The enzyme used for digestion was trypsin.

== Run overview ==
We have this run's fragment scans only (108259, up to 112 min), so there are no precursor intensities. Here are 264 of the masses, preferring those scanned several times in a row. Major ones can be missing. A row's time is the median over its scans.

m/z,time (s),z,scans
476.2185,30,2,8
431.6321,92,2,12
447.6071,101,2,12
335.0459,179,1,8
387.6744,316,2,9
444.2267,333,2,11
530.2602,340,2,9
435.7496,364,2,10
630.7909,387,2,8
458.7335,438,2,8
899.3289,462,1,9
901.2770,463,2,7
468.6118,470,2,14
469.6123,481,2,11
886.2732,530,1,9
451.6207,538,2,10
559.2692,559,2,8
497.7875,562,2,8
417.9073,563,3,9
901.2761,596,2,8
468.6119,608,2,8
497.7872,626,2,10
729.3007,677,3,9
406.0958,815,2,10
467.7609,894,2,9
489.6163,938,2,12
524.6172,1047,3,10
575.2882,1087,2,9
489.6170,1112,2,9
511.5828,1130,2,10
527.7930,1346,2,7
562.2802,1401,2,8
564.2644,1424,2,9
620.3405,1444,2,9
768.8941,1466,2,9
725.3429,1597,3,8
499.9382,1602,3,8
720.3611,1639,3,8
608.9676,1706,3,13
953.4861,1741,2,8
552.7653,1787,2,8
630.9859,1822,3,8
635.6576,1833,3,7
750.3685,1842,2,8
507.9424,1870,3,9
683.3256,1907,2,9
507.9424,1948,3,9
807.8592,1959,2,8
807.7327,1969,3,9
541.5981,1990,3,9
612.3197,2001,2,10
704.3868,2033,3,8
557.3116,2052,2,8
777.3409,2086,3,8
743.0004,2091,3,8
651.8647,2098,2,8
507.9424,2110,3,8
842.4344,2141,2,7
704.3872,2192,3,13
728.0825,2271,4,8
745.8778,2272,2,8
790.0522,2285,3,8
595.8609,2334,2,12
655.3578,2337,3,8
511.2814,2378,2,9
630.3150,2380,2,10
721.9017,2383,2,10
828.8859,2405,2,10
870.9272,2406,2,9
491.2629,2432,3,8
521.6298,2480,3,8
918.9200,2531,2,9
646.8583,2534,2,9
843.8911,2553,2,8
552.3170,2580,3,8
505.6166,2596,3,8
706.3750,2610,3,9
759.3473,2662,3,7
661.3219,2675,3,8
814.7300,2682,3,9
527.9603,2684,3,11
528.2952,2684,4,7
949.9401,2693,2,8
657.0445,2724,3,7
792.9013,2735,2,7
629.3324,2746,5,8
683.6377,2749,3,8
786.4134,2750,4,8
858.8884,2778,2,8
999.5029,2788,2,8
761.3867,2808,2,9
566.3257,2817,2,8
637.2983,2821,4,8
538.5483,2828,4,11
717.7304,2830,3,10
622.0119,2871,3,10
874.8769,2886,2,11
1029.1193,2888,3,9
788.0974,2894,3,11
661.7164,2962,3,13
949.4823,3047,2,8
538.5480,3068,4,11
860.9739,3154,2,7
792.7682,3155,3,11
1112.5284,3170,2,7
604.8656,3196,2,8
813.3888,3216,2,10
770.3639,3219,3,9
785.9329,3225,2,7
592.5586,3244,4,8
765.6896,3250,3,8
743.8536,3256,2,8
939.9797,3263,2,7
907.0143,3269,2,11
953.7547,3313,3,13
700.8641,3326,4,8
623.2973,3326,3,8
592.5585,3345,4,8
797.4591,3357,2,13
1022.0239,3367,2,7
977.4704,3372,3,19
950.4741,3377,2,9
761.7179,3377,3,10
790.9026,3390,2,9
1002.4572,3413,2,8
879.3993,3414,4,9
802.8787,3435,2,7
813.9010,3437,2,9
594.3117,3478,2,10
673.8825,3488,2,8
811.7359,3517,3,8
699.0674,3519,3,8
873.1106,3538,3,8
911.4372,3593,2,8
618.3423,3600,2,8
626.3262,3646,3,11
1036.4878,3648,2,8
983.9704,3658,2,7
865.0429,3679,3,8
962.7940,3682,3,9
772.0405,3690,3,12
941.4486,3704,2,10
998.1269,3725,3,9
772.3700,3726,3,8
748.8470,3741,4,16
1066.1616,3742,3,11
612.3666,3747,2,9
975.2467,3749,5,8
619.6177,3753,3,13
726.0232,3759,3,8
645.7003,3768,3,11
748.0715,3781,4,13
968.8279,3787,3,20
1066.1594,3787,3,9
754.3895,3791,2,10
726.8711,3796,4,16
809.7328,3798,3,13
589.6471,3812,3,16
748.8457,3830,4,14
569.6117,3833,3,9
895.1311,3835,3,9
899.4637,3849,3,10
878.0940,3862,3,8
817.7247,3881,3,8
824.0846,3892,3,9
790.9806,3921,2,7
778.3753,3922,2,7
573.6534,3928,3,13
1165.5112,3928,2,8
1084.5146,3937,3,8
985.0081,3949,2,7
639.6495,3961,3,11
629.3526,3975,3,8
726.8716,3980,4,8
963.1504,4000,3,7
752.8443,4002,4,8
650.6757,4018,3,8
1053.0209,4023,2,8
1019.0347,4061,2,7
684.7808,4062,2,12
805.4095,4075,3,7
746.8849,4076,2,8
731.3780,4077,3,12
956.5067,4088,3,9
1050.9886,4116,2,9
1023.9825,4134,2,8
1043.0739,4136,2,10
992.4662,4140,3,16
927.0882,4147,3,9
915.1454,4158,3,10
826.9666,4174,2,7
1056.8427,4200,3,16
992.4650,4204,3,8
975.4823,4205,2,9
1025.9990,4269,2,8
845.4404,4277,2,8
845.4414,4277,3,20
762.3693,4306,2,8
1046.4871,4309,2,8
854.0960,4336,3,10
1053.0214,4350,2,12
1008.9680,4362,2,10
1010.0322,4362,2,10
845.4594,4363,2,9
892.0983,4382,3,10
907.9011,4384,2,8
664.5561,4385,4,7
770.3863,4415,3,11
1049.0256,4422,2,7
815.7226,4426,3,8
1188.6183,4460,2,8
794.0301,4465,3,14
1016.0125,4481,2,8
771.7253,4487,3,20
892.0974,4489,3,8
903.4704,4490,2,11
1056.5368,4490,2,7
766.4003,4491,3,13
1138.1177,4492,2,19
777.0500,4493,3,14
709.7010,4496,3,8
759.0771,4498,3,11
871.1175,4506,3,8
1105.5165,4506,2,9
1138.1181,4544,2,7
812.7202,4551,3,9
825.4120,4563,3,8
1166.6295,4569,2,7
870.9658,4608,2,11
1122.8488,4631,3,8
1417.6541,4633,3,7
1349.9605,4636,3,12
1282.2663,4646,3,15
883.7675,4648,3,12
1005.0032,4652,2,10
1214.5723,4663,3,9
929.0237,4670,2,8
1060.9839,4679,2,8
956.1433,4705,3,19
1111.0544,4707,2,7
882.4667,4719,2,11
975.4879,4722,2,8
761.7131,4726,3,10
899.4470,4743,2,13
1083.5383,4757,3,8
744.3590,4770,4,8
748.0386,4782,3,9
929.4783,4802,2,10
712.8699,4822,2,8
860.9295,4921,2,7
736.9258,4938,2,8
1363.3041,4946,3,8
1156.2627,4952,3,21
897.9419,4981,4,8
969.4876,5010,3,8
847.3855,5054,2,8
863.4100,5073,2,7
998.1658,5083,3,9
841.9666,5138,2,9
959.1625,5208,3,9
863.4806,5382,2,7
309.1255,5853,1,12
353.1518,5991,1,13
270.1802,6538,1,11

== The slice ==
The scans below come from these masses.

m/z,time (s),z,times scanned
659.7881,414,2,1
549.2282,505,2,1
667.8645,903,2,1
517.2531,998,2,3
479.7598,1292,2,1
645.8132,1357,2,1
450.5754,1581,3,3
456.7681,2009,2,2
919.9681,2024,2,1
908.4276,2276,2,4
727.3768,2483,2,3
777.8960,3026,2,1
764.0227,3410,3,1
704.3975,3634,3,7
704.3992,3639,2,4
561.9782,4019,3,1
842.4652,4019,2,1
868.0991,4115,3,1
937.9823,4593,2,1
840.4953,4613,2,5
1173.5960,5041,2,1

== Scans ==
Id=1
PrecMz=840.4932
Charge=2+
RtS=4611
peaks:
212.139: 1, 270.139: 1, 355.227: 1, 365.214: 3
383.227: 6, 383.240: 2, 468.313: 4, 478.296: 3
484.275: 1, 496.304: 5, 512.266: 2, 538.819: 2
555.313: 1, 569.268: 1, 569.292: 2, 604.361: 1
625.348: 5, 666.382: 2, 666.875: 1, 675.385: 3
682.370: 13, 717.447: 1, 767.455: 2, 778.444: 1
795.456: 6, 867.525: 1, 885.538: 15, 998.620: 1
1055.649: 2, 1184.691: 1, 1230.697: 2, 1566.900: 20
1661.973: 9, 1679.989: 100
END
Ions assigned:
| m/z | ion |
|---|---|
| 604.36 | y6 |
| 717.45 | y7 +I |
| 885.54 | y9 +PA |
| 998.62 | y10 +L |
| 1055.65 | y11 +G |
| 1184.69 | y12 +E |
| 1566.90 | y16 |
| 383.23 | b4 |
| 496.30 | b5 +L |
| 625.35 | b6 +E |
| 682.37 | b7 +G |
| 795.46 | b8 +L |
| 867.53 | y9-H2O |
| 365.21 | b4-H2O |
| 478.30 | b5-H2O |
| 1230.70 | b13-H2O |
| 468.31 | a5 |
| 1679.99 | precursor |
| 512.27 | internal-PATLE |
| 555.31 | internal-PAITAT |
| 569.29 | internal-PATLEG |
Best match: IPATLEGLPAITATLAK
Chance of being right: 99%

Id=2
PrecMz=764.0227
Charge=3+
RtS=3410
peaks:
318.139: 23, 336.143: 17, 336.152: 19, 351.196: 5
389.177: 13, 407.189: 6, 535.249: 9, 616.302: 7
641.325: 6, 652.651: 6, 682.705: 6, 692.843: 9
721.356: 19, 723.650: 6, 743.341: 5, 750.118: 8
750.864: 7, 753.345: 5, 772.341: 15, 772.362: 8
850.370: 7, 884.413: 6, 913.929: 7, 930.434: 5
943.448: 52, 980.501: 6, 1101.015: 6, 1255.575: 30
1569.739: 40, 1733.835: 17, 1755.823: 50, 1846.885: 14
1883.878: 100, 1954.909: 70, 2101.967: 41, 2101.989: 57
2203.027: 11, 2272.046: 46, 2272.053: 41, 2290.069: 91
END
Ions assigned:
| m/z | ion |
|---|---|
| 351.20 | y3 +FGK |
| 772.36 | y6 +YEE |
| 930.43 | y8 +SA |
| 1255.58 | y11 +PVE |
| 1569.74 | y14 +EGK |
| 1755.82 | y15 +W |
| 913.93 | y16^2 +A |
| 1883.88 | y17 +G |
| 1954.91 | y18 +A |
| 2101.99 | y19 +F |
| 2203.03 | y20 +T |
| 336.15 | b3 +STF |
| 407.19 | b4 +A |
| 535.25 | b6 +GA |
| 850.37 | b8 +WE |
| 616.30 | b12^2 |
| 318.14 | b3-H2O |
| 389.18 | b4-H2O |
| 750.86 | b15-H2O^2 |
| 2290.07 | precursor |
Best match: STFAGAWEGKPVESAYEEFGK
Chance of being right: 99%

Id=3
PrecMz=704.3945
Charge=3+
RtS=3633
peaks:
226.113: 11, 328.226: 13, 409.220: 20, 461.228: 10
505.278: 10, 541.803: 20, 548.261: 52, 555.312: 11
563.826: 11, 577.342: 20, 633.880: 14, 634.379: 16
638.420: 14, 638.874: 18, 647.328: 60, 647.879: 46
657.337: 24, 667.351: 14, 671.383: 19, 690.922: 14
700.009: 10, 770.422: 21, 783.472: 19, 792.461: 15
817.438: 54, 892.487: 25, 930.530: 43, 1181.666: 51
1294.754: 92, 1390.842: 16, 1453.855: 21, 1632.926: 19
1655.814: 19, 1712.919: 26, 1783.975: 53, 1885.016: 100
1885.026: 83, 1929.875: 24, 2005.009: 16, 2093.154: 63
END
Ions assigned:
| m/z | ion |
|---|---|
| 461.23 | y5 |
| 548.26 | y6 +S |
| 647.33 | y7 +V |
| 817.44 | y9 +LG |
| 409.22 | y9^2 |
| 930.53 | y10 +I |
| 563.83 | y12^2 +PV |
| 671.38 | y14^2 +KS |
| 792.46 | y16^2 +EL |
| 1712.92 | y17 +E |
| 1783.98 | y18 +A |
| 892.49 | y18^2 |
| 1885.03 | y19 +T |
| 328.23 | b3 +LLT |
| 657.34 | b6 +AEE |
| 770.42 | b7 +L |
| 541.80 | b10^2 +KSP |
| 1181.67 | b11 +V |
| 1294.75 | b12 +I |
| 647.88 | b12^2 |
| 555.31 | y12-NH3^2 |
| 638.87 | b12-H2O^2 |
| 1632.93 | b16-H2O |
Best match: LLTAEELKSPVILGVSEGAGK
Chance of being right: 99%

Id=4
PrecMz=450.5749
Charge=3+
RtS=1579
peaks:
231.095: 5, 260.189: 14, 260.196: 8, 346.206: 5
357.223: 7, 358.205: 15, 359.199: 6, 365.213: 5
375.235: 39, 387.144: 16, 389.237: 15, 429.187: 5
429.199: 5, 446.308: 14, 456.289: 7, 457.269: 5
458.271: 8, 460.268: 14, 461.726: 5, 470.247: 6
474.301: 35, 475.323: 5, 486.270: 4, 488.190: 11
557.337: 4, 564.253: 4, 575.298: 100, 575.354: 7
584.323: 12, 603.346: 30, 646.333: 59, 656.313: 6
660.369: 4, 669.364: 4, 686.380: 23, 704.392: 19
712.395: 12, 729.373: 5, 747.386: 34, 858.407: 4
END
Ions assigned:
| m/z | ion |
|---|---|
| 260.20 | y2 +IK |
| 389.24 | y3 +E |
| 460.27 | y4 +A |
| 575.30 | y5 +D |
| 646.33 | y6 +A |
| 747.39 | y7 +T |
| 375.24 | b3 +KFV |
| 474.30 | b4 +V |
| 603.35 | b5 +E |
| 704.39 | b6 +T |
| 729.37 | y7-H2O |
| 858.41 | y8-H2O |
| 357.22 | b3-H2O |
| 358.21 | b3-NH3 |
| 456.29 | b4-H2O |
| 457.27 | b4-NH3 |
| 686.38 | b6-H2O |
| 446.31 | a4 |
| 575.35 | a5 |
| 231.10 | internal-ET |
| 387.14 | internal-ADAE |
Best match: KFVVETADAEIK
Chance of being right: 99%

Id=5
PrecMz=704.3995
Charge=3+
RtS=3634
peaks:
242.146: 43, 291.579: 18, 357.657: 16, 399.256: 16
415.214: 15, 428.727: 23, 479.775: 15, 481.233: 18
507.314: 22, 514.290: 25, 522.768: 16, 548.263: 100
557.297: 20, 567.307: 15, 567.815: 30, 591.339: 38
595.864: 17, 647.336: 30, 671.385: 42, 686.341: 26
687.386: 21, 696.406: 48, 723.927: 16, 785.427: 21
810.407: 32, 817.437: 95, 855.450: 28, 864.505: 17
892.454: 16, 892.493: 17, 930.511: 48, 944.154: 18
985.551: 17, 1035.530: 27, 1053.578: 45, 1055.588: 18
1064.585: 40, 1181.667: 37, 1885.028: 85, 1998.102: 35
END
The same precursor as scan 3 and at about the same time. Shared peaks include that scan's b11, y6, y7, y9, y10, y14^2, y18^2 and y19.
Ions assigned:
| m/z | ion |
|---|---|
| 548.26 | y6 |
| 647.34 | y7 +V |
| 817.44 | y9 +LG |
| 930.51 | y10 +I |
| 671.39 | y14^2 |
| 892.49 | y18^2 |
| 1885.03 | y19 +T |
| 1998.10 | y20 +L |
| 399.26 | b4 |
| 985.55 | b9 |
| 1181.67 | b11 +PV |
| 591.34 | b11^2 |
| 686.34 | y8-H2O |
| 1064.59 | b10-H2O |
| 723.93 | b14-H2O^2 |
| 415.21 | internal-LTAE |
Best match: LLTAEELKSPVILGVSEGAGK
Chance of being right: 99%

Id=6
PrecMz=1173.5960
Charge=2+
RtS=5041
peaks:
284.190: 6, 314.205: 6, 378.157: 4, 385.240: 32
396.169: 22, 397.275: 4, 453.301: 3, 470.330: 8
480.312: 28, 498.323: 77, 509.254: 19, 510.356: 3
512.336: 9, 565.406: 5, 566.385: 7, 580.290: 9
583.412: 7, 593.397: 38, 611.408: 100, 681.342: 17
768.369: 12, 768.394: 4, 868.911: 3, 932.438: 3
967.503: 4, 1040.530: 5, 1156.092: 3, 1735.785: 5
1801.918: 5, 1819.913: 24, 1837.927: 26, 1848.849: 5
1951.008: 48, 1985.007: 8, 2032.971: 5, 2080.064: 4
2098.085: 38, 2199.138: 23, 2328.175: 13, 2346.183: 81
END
Ions assigned:
| m/z | ion |
|---|---|
| 396.17 | y3 +FTE |
| 509.25 | y4 +L |
| 580.29 | y5 +A |
| 681.34 | y6 +T |
| 768.37 | y7 +S |
| 1735.79 | y15 |
| 1848.85 | y16 +L |
| 2032.97 | y18 +AL |
| 314.21 | b3 +TIV |
| 385.24 | b4 +A |
| 498.32 | b5 +L |
| 611.41 | b6 +L |
| 1837.93 | b17 |
| 1951.01 | b18 +L |
| 2098.09 | b19 +F |
| 2199.14 | b20 +T |
| 378.16 | y3-H2O |
| 480.31 | b5-H2O |
| 593.40 | b6-H2O |
| 1819.91 | b17-H2O |
| 967.50 | b18-NH3^2 |
| 2080.06 | b19-H2O |
| 1040.53 | b19-H2O^2 |
| 470.33 | a5 |
| 583.41 | a6 |
| 397.28 | internal-IVAL |
Best match: TIVALLPDTGDRYYSTALFTE
Chance of being right: 99%

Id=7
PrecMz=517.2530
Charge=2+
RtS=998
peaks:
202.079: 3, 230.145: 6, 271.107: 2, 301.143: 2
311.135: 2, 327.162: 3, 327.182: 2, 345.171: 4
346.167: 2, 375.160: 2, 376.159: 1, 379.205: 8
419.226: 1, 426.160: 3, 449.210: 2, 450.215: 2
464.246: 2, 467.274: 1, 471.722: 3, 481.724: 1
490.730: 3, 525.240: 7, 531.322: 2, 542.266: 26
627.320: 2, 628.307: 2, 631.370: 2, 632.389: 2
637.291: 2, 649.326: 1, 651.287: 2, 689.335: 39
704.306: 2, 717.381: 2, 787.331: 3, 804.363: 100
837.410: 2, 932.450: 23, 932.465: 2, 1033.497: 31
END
Ions assigned:
| m/z | ion |
|---|---|
| 379.21 | y3 +FGR |
| 542.27 | y4 +Y |
| 689.34 | y5 +F |
| 804.36 | y6 +D |
| 932.47 | y7 +K |
| 230.15 | b2 +TK |
| 345.17 | b3 +D |
| 525.24 | y4-NH3 |
| 787.33 | y6-NH3 |
| 327.16 | b3-H2O |
| 637.29 | b5-H2O |
| 1033.50 | precursor |
| 311.14 | internal-FY |
| 426.16 | internal-DFY |
Best match: TKDFYFGR
Chance of being right: 99%

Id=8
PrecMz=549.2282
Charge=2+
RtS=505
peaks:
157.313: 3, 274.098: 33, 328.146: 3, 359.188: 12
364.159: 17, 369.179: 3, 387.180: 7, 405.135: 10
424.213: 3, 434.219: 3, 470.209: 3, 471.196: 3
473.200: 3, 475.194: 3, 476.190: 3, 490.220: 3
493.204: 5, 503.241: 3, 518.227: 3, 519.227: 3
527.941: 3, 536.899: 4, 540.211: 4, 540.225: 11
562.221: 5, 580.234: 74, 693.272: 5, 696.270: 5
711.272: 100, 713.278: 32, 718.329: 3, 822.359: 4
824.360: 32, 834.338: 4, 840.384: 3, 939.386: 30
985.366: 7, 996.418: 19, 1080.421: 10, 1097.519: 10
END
Ions assigned:
| m/z | ion |
|---|---|
| 364.16 | y3 +GC(+57.02)K |
| 493.20 | y4 +E |
| 580.23 | y5 +S |
| 711.27 | y6 +M |
| 824.36 | y7 +I |
| 939.39 | y8 +D |
| 996.42 | y9 +G |
| 274.10 | b3 +TGD |
| 387.18 | b4 +I |
| 518.23 | b5 +M |
| 475.19 | y4-H2O |
| 476.19 | y4-NH3 |
| 562.22 | y5-H2O |
| 693.27 | y6-H2O |
| 369.18 | b4-H2O |
| 359.19 | a4 |
| 540.23 | precursor-H2O^2 |
Best match: TGDIMSEGC(+57.02)K
Chance of being right: 99%

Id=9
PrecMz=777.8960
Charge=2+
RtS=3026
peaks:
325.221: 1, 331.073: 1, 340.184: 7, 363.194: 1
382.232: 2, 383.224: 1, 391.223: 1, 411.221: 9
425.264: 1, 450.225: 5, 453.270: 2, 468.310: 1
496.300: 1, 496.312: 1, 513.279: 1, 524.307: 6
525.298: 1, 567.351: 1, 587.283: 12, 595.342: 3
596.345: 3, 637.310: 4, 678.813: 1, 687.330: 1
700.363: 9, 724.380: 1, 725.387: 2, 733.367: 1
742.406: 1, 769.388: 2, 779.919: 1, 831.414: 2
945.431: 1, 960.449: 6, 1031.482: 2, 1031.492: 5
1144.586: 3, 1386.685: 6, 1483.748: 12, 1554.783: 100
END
Ions assigned:
| m/z | ion |
|---|---|
| 363.19 | y3 +TSR |
| 450.23 | y4 +S |
| 587.28 | y5 +H |
| 700.36 | y6 +L |
| 831.41 | y7 +M |
| 960.45 | y8 +E |
| 1031.49 | y9 +A |
| 1144.59 | y10 +L |
| 637.31 | y11^2 +E |
| 1386.69 | y12 +L |
| 1483.75 | y13 +P |
| 411.22 | b4 |
| 524.31 | b5 +L |
| 595.34 | b6 +A |
| 724.38 | b7 +E |
| 733.37 | y13-H2O^2 |
| 383.22 | a4 |
| 496.31 | a5 |
| 769.39 | precursor-NH3^2 |
| 1554.78 | precursor |
| 340.18 | internal-PLE |
| 453.27 | internal-PLEL |
Best match: APLELAEMLHSTSR
Chance of being right: 99%

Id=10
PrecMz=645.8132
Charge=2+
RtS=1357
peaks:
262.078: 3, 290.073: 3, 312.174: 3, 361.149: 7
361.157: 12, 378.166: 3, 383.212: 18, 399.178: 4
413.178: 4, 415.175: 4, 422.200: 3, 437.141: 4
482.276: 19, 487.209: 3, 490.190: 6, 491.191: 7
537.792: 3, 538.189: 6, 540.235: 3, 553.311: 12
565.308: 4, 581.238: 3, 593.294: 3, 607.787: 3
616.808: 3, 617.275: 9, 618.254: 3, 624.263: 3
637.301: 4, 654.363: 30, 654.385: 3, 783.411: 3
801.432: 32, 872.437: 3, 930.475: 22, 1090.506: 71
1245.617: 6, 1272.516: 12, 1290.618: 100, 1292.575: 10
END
Ions assigned:
| m/z | ion |
|---|---|
| 312.17 | y2 +HR |
| 383.21 | y3 +A |
| 482.28 | y4 +V |
| 553.31 | y5 +A |
| 654.36 | y6 +T |
| 801.43 | y7 +F |
| 930.48 | y8 +E |
| 1090.51 | y9 +C(+57.02) |
| 361.16 | b3 +SIC(+57.02) |
| 490.19 | b4 +E |
| 783.41 | y7-H2O |
| 593.29 | y10-H2O^2 |
| 637.30 | precursor-NH3^2 |
| 1290.62 | precursor |
| 378.17 | internal-EFT |
| 538.19 | internal-C(+57.02)EFT |
Best match: SIC(+57.02)EFTAVAHR
Chance of being right: 99%

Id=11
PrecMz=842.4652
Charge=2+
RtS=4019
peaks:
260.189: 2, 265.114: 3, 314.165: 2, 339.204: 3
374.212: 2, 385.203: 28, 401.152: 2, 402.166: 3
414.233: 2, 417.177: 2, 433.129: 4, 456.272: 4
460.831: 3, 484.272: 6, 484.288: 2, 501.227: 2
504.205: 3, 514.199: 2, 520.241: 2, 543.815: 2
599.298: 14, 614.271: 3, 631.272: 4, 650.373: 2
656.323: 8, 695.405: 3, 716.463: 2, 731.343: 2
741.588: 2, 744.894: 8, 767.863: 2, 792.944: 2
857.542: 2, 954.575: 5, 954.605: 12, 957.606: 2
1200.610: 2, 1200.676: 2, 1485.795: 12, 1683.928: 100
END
Ions assigned:
| m/z | ion |
|---|---|
| 857.54 | y8 |
| 954.61 | y9 +P |
| 1200.68 | y11 +DM |
| 650.37 | y12^2 +V |
| 1485.80 | y14 +DA |
| 792.94 | y15^2 +V |
| 314.17 | b3 +VVD |
| 385.20 | b4 +A |
| 484.27 | b5 +V |
| 599.30 | b6 +D |
| 656.32 | b13^2 |
| 1683.93 | precursor |
| 339.20 | internal-PAAV |
| 414.23 | internal-AVKD |
| 417.18 | internal-AVDM |
Best match: VVDAVDMPAAVKDILK
Chance of being right: 99%

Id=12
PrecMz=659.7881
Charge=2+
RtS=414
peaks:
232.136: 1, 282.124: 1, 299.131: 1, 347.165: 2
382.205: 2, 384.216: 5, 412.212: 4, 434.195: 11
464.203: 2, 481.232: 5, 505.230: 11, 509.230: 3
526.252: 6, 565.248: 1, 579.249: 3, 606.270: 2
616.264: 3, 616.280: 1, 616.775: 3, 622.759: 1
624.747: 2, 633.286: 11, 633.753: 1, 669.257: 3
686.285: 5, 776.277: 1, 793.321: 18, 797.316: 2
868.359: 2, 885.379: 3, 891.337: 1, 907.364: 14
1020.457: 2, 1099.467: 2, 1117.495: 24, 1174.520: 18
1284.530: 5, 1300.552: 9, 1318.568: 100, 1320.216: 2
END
Ions assigned:
| m/z | ion |
|---|---|
| 232.14 | y2 +GR |
| 347.17 | y3 +D |
| 434.20 | y4 +S |
| 505.23 | y5 +A |
| 633.29 | y6 +Q |
| 793.32 | y7 +C(+57.02) |
| 907.36 | y8 +N |
| 1020.46 | y9 +L |
| 1117.50 | y10 +P |
| 1174.52 | y11 +G |
| 616.28 | y12^2 +G |
| 299.13 | b4 |
| 412.21 | b5 +L |
| 526.25 | b6 +N |
| 686.29 | b7 +C(+57.02) |
| 885.38 | b9 +QA |
| 616.26 | y6-NH3 |
| 776.28 | y7-NH3 |
| 1099.47 | y10-H2O |
| 579.25 | y11-NH3^2 |
| 509.23 | b6-NH3 |
| 669.26 | b7-NH3 |
| 797.32 | b8-NH3 |
| 868.36 | b9-NH3 |
| 1318.57 | precursor |
| 382.21 | internal-GPLN |
Best match: SGGPLNC(+57.02)QASDGR
Chance of being right: 99%

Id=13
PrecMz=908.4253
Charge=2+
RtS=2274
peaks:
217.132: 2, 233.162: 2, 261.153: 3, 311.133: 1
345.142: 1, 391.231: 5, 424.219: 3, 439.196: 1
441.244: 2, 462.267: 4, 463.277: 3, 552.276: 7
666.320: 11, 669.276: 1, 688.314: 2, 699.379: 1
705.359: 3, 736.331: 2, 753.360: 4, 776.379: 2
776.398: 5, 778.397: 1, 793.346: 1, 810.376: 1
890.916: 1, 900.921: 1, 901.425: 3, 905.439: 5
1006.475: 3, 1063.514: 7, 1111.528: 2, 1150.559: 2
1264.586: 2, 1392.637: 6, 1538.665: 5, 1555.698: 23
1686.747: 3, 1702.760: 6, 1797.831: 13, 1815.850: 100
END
Ions assigned:
| m/z | ion |
|---|---|
| 391.23 | y3 +MIK |
| 462.27 | y4 +A |
| 705.36 | y6 +NE |
| 776.40 | y7 +A |
| 905.44 | y8 +E |
| 1006.48 | y9 +T |
| 1063.51 | y10 +G |
| 1150.56 | y11 +S |
| 1264.59 | y12 +N |
| 1392.64 | y13 +Q |
| 1555.70 | y14 +Y |
| 1702.76 | y15 +F |
| 424.22 | b3 +IFY |
| 552.28 | b4 +Q |
| 666.32 | b5 +N |
| 753.36 | b6 +S |
| 810.38 | b7 +G |
| 688.31 | y13-NH3^2 |
| 736.33 | b6-NH3 |
| 793.35 | b7-NH3 |
| 1538.67 | b14-H2O |
| 233.16 | a2 |
| 1815.85 | precursor |
| 439.20 | internal-FYQ |
Best match: IFYQNSGTEANEAMIK
Chance of being right: 99%

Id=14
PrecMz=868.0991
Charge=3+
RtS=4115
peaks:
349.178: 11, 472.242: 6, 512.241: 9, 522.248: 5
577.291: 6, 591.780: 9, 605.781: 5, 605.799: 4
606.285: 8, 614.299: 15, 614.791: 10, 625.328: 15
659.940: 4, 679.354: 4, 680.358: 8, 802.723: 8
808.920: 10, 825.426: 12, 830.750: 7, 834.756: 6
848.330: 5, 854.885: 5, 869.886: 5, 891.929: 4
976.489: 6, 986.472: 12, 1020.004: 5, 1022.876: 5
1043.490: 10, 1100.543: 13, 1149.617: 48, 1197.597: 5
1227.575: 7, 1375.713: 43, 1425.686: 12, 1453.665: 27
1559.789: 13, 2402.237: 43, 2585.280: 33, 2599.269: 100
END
Ions assigned:
| m/z | ion |
|---|---|
| 349.18 | y3 +SSR |
| 512.24 | y4 +Y |
| 625.33 | y5 +L |
| 825.43 | y7 +TV |
| 1149.62 | y10 +PNL |
| 1375.71 | y12 +PE |
| 1559.79 | y14 +P(+15.99)A |
| 808.92 | y15^2 +G |
| 986.47 | b8 |
| 1043.49 | b9 +G |
| 522.25 | b9^2 |
| 1227.58 | b11 +P(+15.99)A |
| 614.30 | b11^2 |
| 1453.67 | b13 +PE |
| 679.35 | y12-H2O^2 |
| 605.78 | b11-NH3^2 |
| 606.29 | b11-NH3^2 13C |
Best match: FLHTLENMGP(+15.99)APEPNLTVLYSSR
Chance of being right: 85%

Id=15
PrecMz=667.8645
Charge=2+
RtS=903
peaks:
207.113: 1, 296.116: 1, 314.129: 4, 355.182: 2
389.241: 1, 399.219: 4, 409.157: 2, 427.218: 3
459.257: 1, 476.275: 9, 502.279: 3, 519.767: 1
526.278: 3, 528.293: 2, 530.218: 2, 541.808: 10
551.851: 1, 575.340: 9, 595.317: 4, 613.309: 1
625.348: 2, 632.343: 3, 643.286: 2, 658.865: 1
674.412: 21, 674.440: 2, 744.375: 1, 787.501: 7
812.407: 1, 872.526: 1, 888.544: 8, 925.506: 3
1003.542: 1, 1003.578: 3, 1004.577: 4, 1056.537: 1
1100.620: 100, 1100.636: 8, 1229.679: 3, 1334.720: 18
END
Ions assigned:
| m/z | ion |
|---|---|
| 389.24 | y3 +NKK |
| 476.28 | y4 +S |
| 575.34 | y5 +V |
| 674.41 | y6 +V |
| 787.50 | y7 +I |
| 888.54 | y8 +T |
| 1003.58 | y9 +D |
| 502.28 | y9^2 |
| 1100.64 | y10 +P |
| 632.34 | y11^2 +Y |
| 459.26 | y4-NH3 |
| 541.81 | y10-H2O^2 |
| 530.22 | b5-H2O |
| 207.11 | a2 |
| 658.87 | precursor-H2O^2 |
| 1334.72 | precursor |
| 314.13 | internal-PDT |
| 427.22 | internal-PDTI |
| 625.35 | internal-PDTIVV |
| 1004.58 | y9 13C |
Best match: AYPDTIVVSNKK
Chance of being right: 99%

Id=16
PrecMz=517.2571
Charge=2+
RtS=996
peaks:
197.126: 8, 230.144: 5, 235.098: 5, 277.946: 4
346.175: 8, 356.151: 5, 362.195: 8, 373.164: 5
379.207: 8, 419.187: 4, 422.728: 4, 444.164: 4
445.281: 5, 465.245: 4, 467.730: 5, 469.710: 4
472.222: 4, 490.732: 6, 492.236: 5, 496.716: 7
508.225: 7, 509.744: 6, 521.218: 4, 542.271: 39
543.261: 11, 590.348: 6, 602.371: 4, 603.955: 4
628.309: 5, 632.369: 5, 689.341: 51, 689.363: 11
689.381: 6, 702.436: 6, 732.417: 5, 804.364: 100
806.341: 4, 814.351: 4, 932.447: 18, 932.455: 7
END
Same precursor as scan 7 and at about the same time. Recurring here: scan 7's y3, y4, y5, y6 and y7.
Ions assigned:
| m/z | ion |
|---|---|
| 379.21 | y3 +FGR |
| 542.27 | y4 +Y |
| 689.34 | y5 +F |
| 804.36 | y6 +D |
| 932.46 | y7 +K |
| 492.24 | b4 |
Best match: TKDFYFGR
Chance of being right: 99%

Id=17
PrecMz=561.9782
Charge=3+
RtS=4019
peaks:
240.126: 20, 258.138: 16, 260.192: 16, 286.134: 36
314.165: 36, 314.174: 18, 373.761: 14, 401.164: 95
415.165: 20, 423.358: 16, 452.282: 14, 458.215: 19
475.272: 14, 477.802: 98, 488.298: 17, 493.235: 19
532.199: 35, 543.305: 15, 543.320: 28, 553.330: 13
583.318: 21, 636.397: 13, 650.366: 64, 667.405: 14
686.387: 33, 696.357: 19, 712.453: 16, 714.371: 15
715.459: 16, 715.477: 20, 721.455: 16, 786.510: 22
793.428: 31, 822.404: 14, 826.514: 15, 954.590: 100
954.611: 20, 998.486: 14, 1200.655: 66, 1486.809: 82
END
Same neutral mass as scan 11, at another charge and at about the same time. Shared peaks include scan 11's b3, y9, y11 and y12^2.
Ions assigned:
| m/z | ion |
|---|---|
| 260.19 | y2 +LK |
| 488.30 | y4 +DI |
| 715.48 | y6 +VK |
| 786.51 | y7 +A |
| 954.59 | y9 +PA |
| 477.80 | y9^2 |
| 543.32 | y10^2 +M |
| 1200.66 | y11 +D |
| 650.37 | y12^2 +V |
| 314.17 | b3 +VVD |
| 401.16 | internal-DAVD |
| 415.17 | internal-DMPA |
Best match: VVDAVDMPAAVKDILK
Chance of being right: 99%

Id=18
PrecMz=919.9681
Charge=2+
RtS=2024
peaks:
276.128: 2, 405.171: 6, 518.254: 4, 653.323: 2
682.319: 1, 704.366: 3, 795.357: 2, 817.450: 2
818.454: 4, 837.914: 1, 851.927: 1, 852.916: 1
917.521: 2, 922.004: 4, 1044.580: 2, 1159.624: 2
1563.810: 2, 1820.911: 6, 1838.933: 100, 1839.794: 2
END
Ions assigned:
| m/z | ion |
|---|---|
| 704.37 | y6 |
| 817.45 | y7 +I |
| 1044.58 | y10 +GAV |
| 1563.81 | y14 |
| 405.17 | b3 +FQE |
| 518.25 | b4 +L |
| 795.36 | b6 +YN |
| 837.91 | y15-NH3^2 |
| 1838.93 | precursor |
Best match: FQELYNGAVINTGEKR
Chance of being right: 90%

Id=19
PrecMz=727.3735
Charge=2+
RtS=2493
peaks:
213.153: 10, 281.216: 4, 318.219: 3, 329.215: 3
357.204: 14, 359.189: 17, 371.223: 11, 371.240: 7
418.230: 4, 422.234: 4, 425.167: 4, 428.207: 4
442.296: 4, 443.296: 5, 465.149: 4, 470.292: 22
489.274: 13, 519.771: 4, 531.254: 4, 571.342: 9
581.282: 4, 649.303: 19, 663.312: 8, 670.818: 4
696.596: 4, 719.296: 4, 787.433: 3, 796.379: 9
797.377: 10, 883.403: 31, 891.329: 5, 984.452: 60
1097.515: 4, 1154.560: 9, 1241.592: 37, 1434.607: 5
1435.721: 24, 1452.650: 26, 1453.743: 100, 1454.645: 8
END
Ions assigned:
| m/z | ion |
|---|---|
| 489.27 | y5 |
| 649.30 | y6 +C(+57.02) |
| 796.38 | y7 +F |
| 883.40 | y8 +S |
| 984.45 | y9 +T |
| 1154.56 | y11 +GI |
| 1241.59 | y12 +S |
| 470.29 | b5 |
| 571.34 | b6 +T |
| 787.43 | b8-H2O |
| 1453.74 | precursor |
| 359.19 | internal-SGIT |
Best match: LVSGITSFC(+57.02)ATAAR
Chance of being right: 99%

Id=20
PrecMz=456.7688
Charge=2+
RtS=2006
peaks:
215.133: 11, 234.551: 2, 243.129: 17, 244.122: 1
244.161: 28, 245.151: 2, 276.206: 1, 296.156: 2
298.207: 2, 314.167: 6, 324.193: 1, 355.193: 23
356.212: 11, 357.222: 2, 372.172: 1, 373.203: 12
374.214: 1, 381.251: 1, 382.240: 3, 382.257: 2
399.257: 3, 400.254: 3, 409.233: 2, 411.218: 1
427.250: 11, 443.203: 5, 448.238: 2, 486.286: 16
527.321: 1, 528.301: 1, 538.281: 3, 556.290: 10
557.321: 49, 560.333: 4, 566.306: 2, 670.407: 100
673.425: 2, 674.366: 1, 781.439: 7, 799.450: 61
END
Ions assigned:
| m/z | ion |
|---|---|
| 244.16 | y2 +PK |
| 486.29 | y4 +EL |
| 557.32 | y5 +A |
| 670.41 | y6 +I |
| 799.45 | y7 +E |
| 243.13 | b2 +IE |
| 356.21 | b3 +I |
| 427.25 | b4 +A |
| 556.29 | b5 +E |
| 781.44 | y7-H2O |
| 409.23 | b4-H2O |
| 538.28 | b5-H2O |
| 215.13 | a2 |
| 399.26 | a4 |
| 296.16 | internal-EIA-H2O |
| 314.17 | internal-EIA |
| 411.22 | internal-AELP |
Best match: IEIAELPK
Chance of being right: 70%

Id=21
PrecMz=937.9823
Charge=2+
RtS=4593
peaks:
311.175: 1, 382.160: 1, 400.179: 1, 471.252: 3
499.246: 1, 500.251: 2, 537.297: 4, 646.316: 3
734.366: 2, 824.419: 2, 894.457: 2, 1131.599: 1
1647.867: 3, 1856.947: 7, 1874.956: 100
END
Ions assigned:
| m/z | ion |
|---|---|
| 537.30 | y5 |
| 894.46 | y8 +LED |
| 400.18 | b4 |
| 499.25 | b5 +V |
| 646.32 | b6 +F |
| 471.25 | a5 |
| 1874.96 | precursor |
Best match: EVGNVFVHVLEDAGVYK
Chance of being right: 90%

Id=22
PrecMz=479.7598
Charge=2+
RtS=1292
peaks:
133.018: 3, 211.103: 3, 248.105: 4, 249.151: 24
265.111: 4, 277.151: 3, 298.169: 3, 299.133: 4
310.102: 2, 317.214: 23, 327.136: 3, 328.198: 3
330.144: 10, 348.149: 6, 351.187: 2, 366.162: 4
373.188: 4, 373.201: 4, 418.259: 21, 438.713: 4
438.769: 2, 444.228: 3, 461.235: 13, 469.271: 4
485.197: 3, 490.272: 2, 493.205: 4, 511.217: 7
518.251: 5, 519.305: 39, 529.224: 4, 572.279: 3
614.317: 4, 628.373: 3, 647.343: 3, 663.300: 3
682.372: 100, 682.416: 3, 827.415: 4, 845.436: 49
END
Ions assigned:
| m/z | ion |
|---|---|
| 317.21 | y3 +LGK |
| 418.26 | y4 +T |
| 519.31 | y5 +T |
| 682.37 | y6 +Y |
| 845.44 | y7 +Y |
| 277.15 | b2 +IY |
| 827.42 | y7-H2O |
| 249.15 | a2 |
| 348.15 | internal-YTT-H2O |
| 366.16 | internal-YTT |
| 373.20 | internal-TTLG |
| 529.22 | internal-YYTT |
Best match: IYYTTLGK
Chance of being right: 90%

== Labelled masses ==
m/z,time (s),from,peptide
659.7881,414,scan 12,SGGPLNC(+57.02)QASDGR
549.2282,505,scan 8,TGDIMSEGC(+57.02)K
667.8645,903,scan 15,AYPDTIVVSNKK
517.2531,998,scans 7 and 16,TKDFYFGR
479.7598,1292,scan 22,IYYTTLGK
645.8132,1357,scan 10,SIC(+57.02)EFTAVAHR
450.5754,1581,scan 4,KFVVETADAEIK
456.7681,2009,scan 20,IEIAELPK (uncertain)
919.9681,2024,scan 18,FQELYNGAVINTGEKR
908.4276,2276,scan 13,IFYQNSGTEANEAMIK
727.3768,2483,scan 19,LVSGITSFC(+57.02)ATAAR
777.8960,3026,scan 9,APLELAEMLHSTSR
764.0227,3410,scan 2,STFAGAWEGKPVESAYEEFGK
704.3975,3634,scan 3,LLTAEELKSPVILGVSEGAGK
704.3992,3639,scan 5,LLTAEELKSPVILGVSEGAGK
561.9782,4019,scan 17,VVDAVDMPAAVKDILK
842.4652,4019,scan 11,VVDAVDMPAAVKDILK
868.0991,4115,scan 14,FLHTLENMGP(+15.99)APEPNLTVLYSSR
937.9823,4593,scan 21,EVGNVFVHVLEDAGVYK
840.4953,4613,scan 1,IPATLEGLPAITATLAK
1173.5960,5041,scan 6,TIVALLPDTGDRYYSTALFTE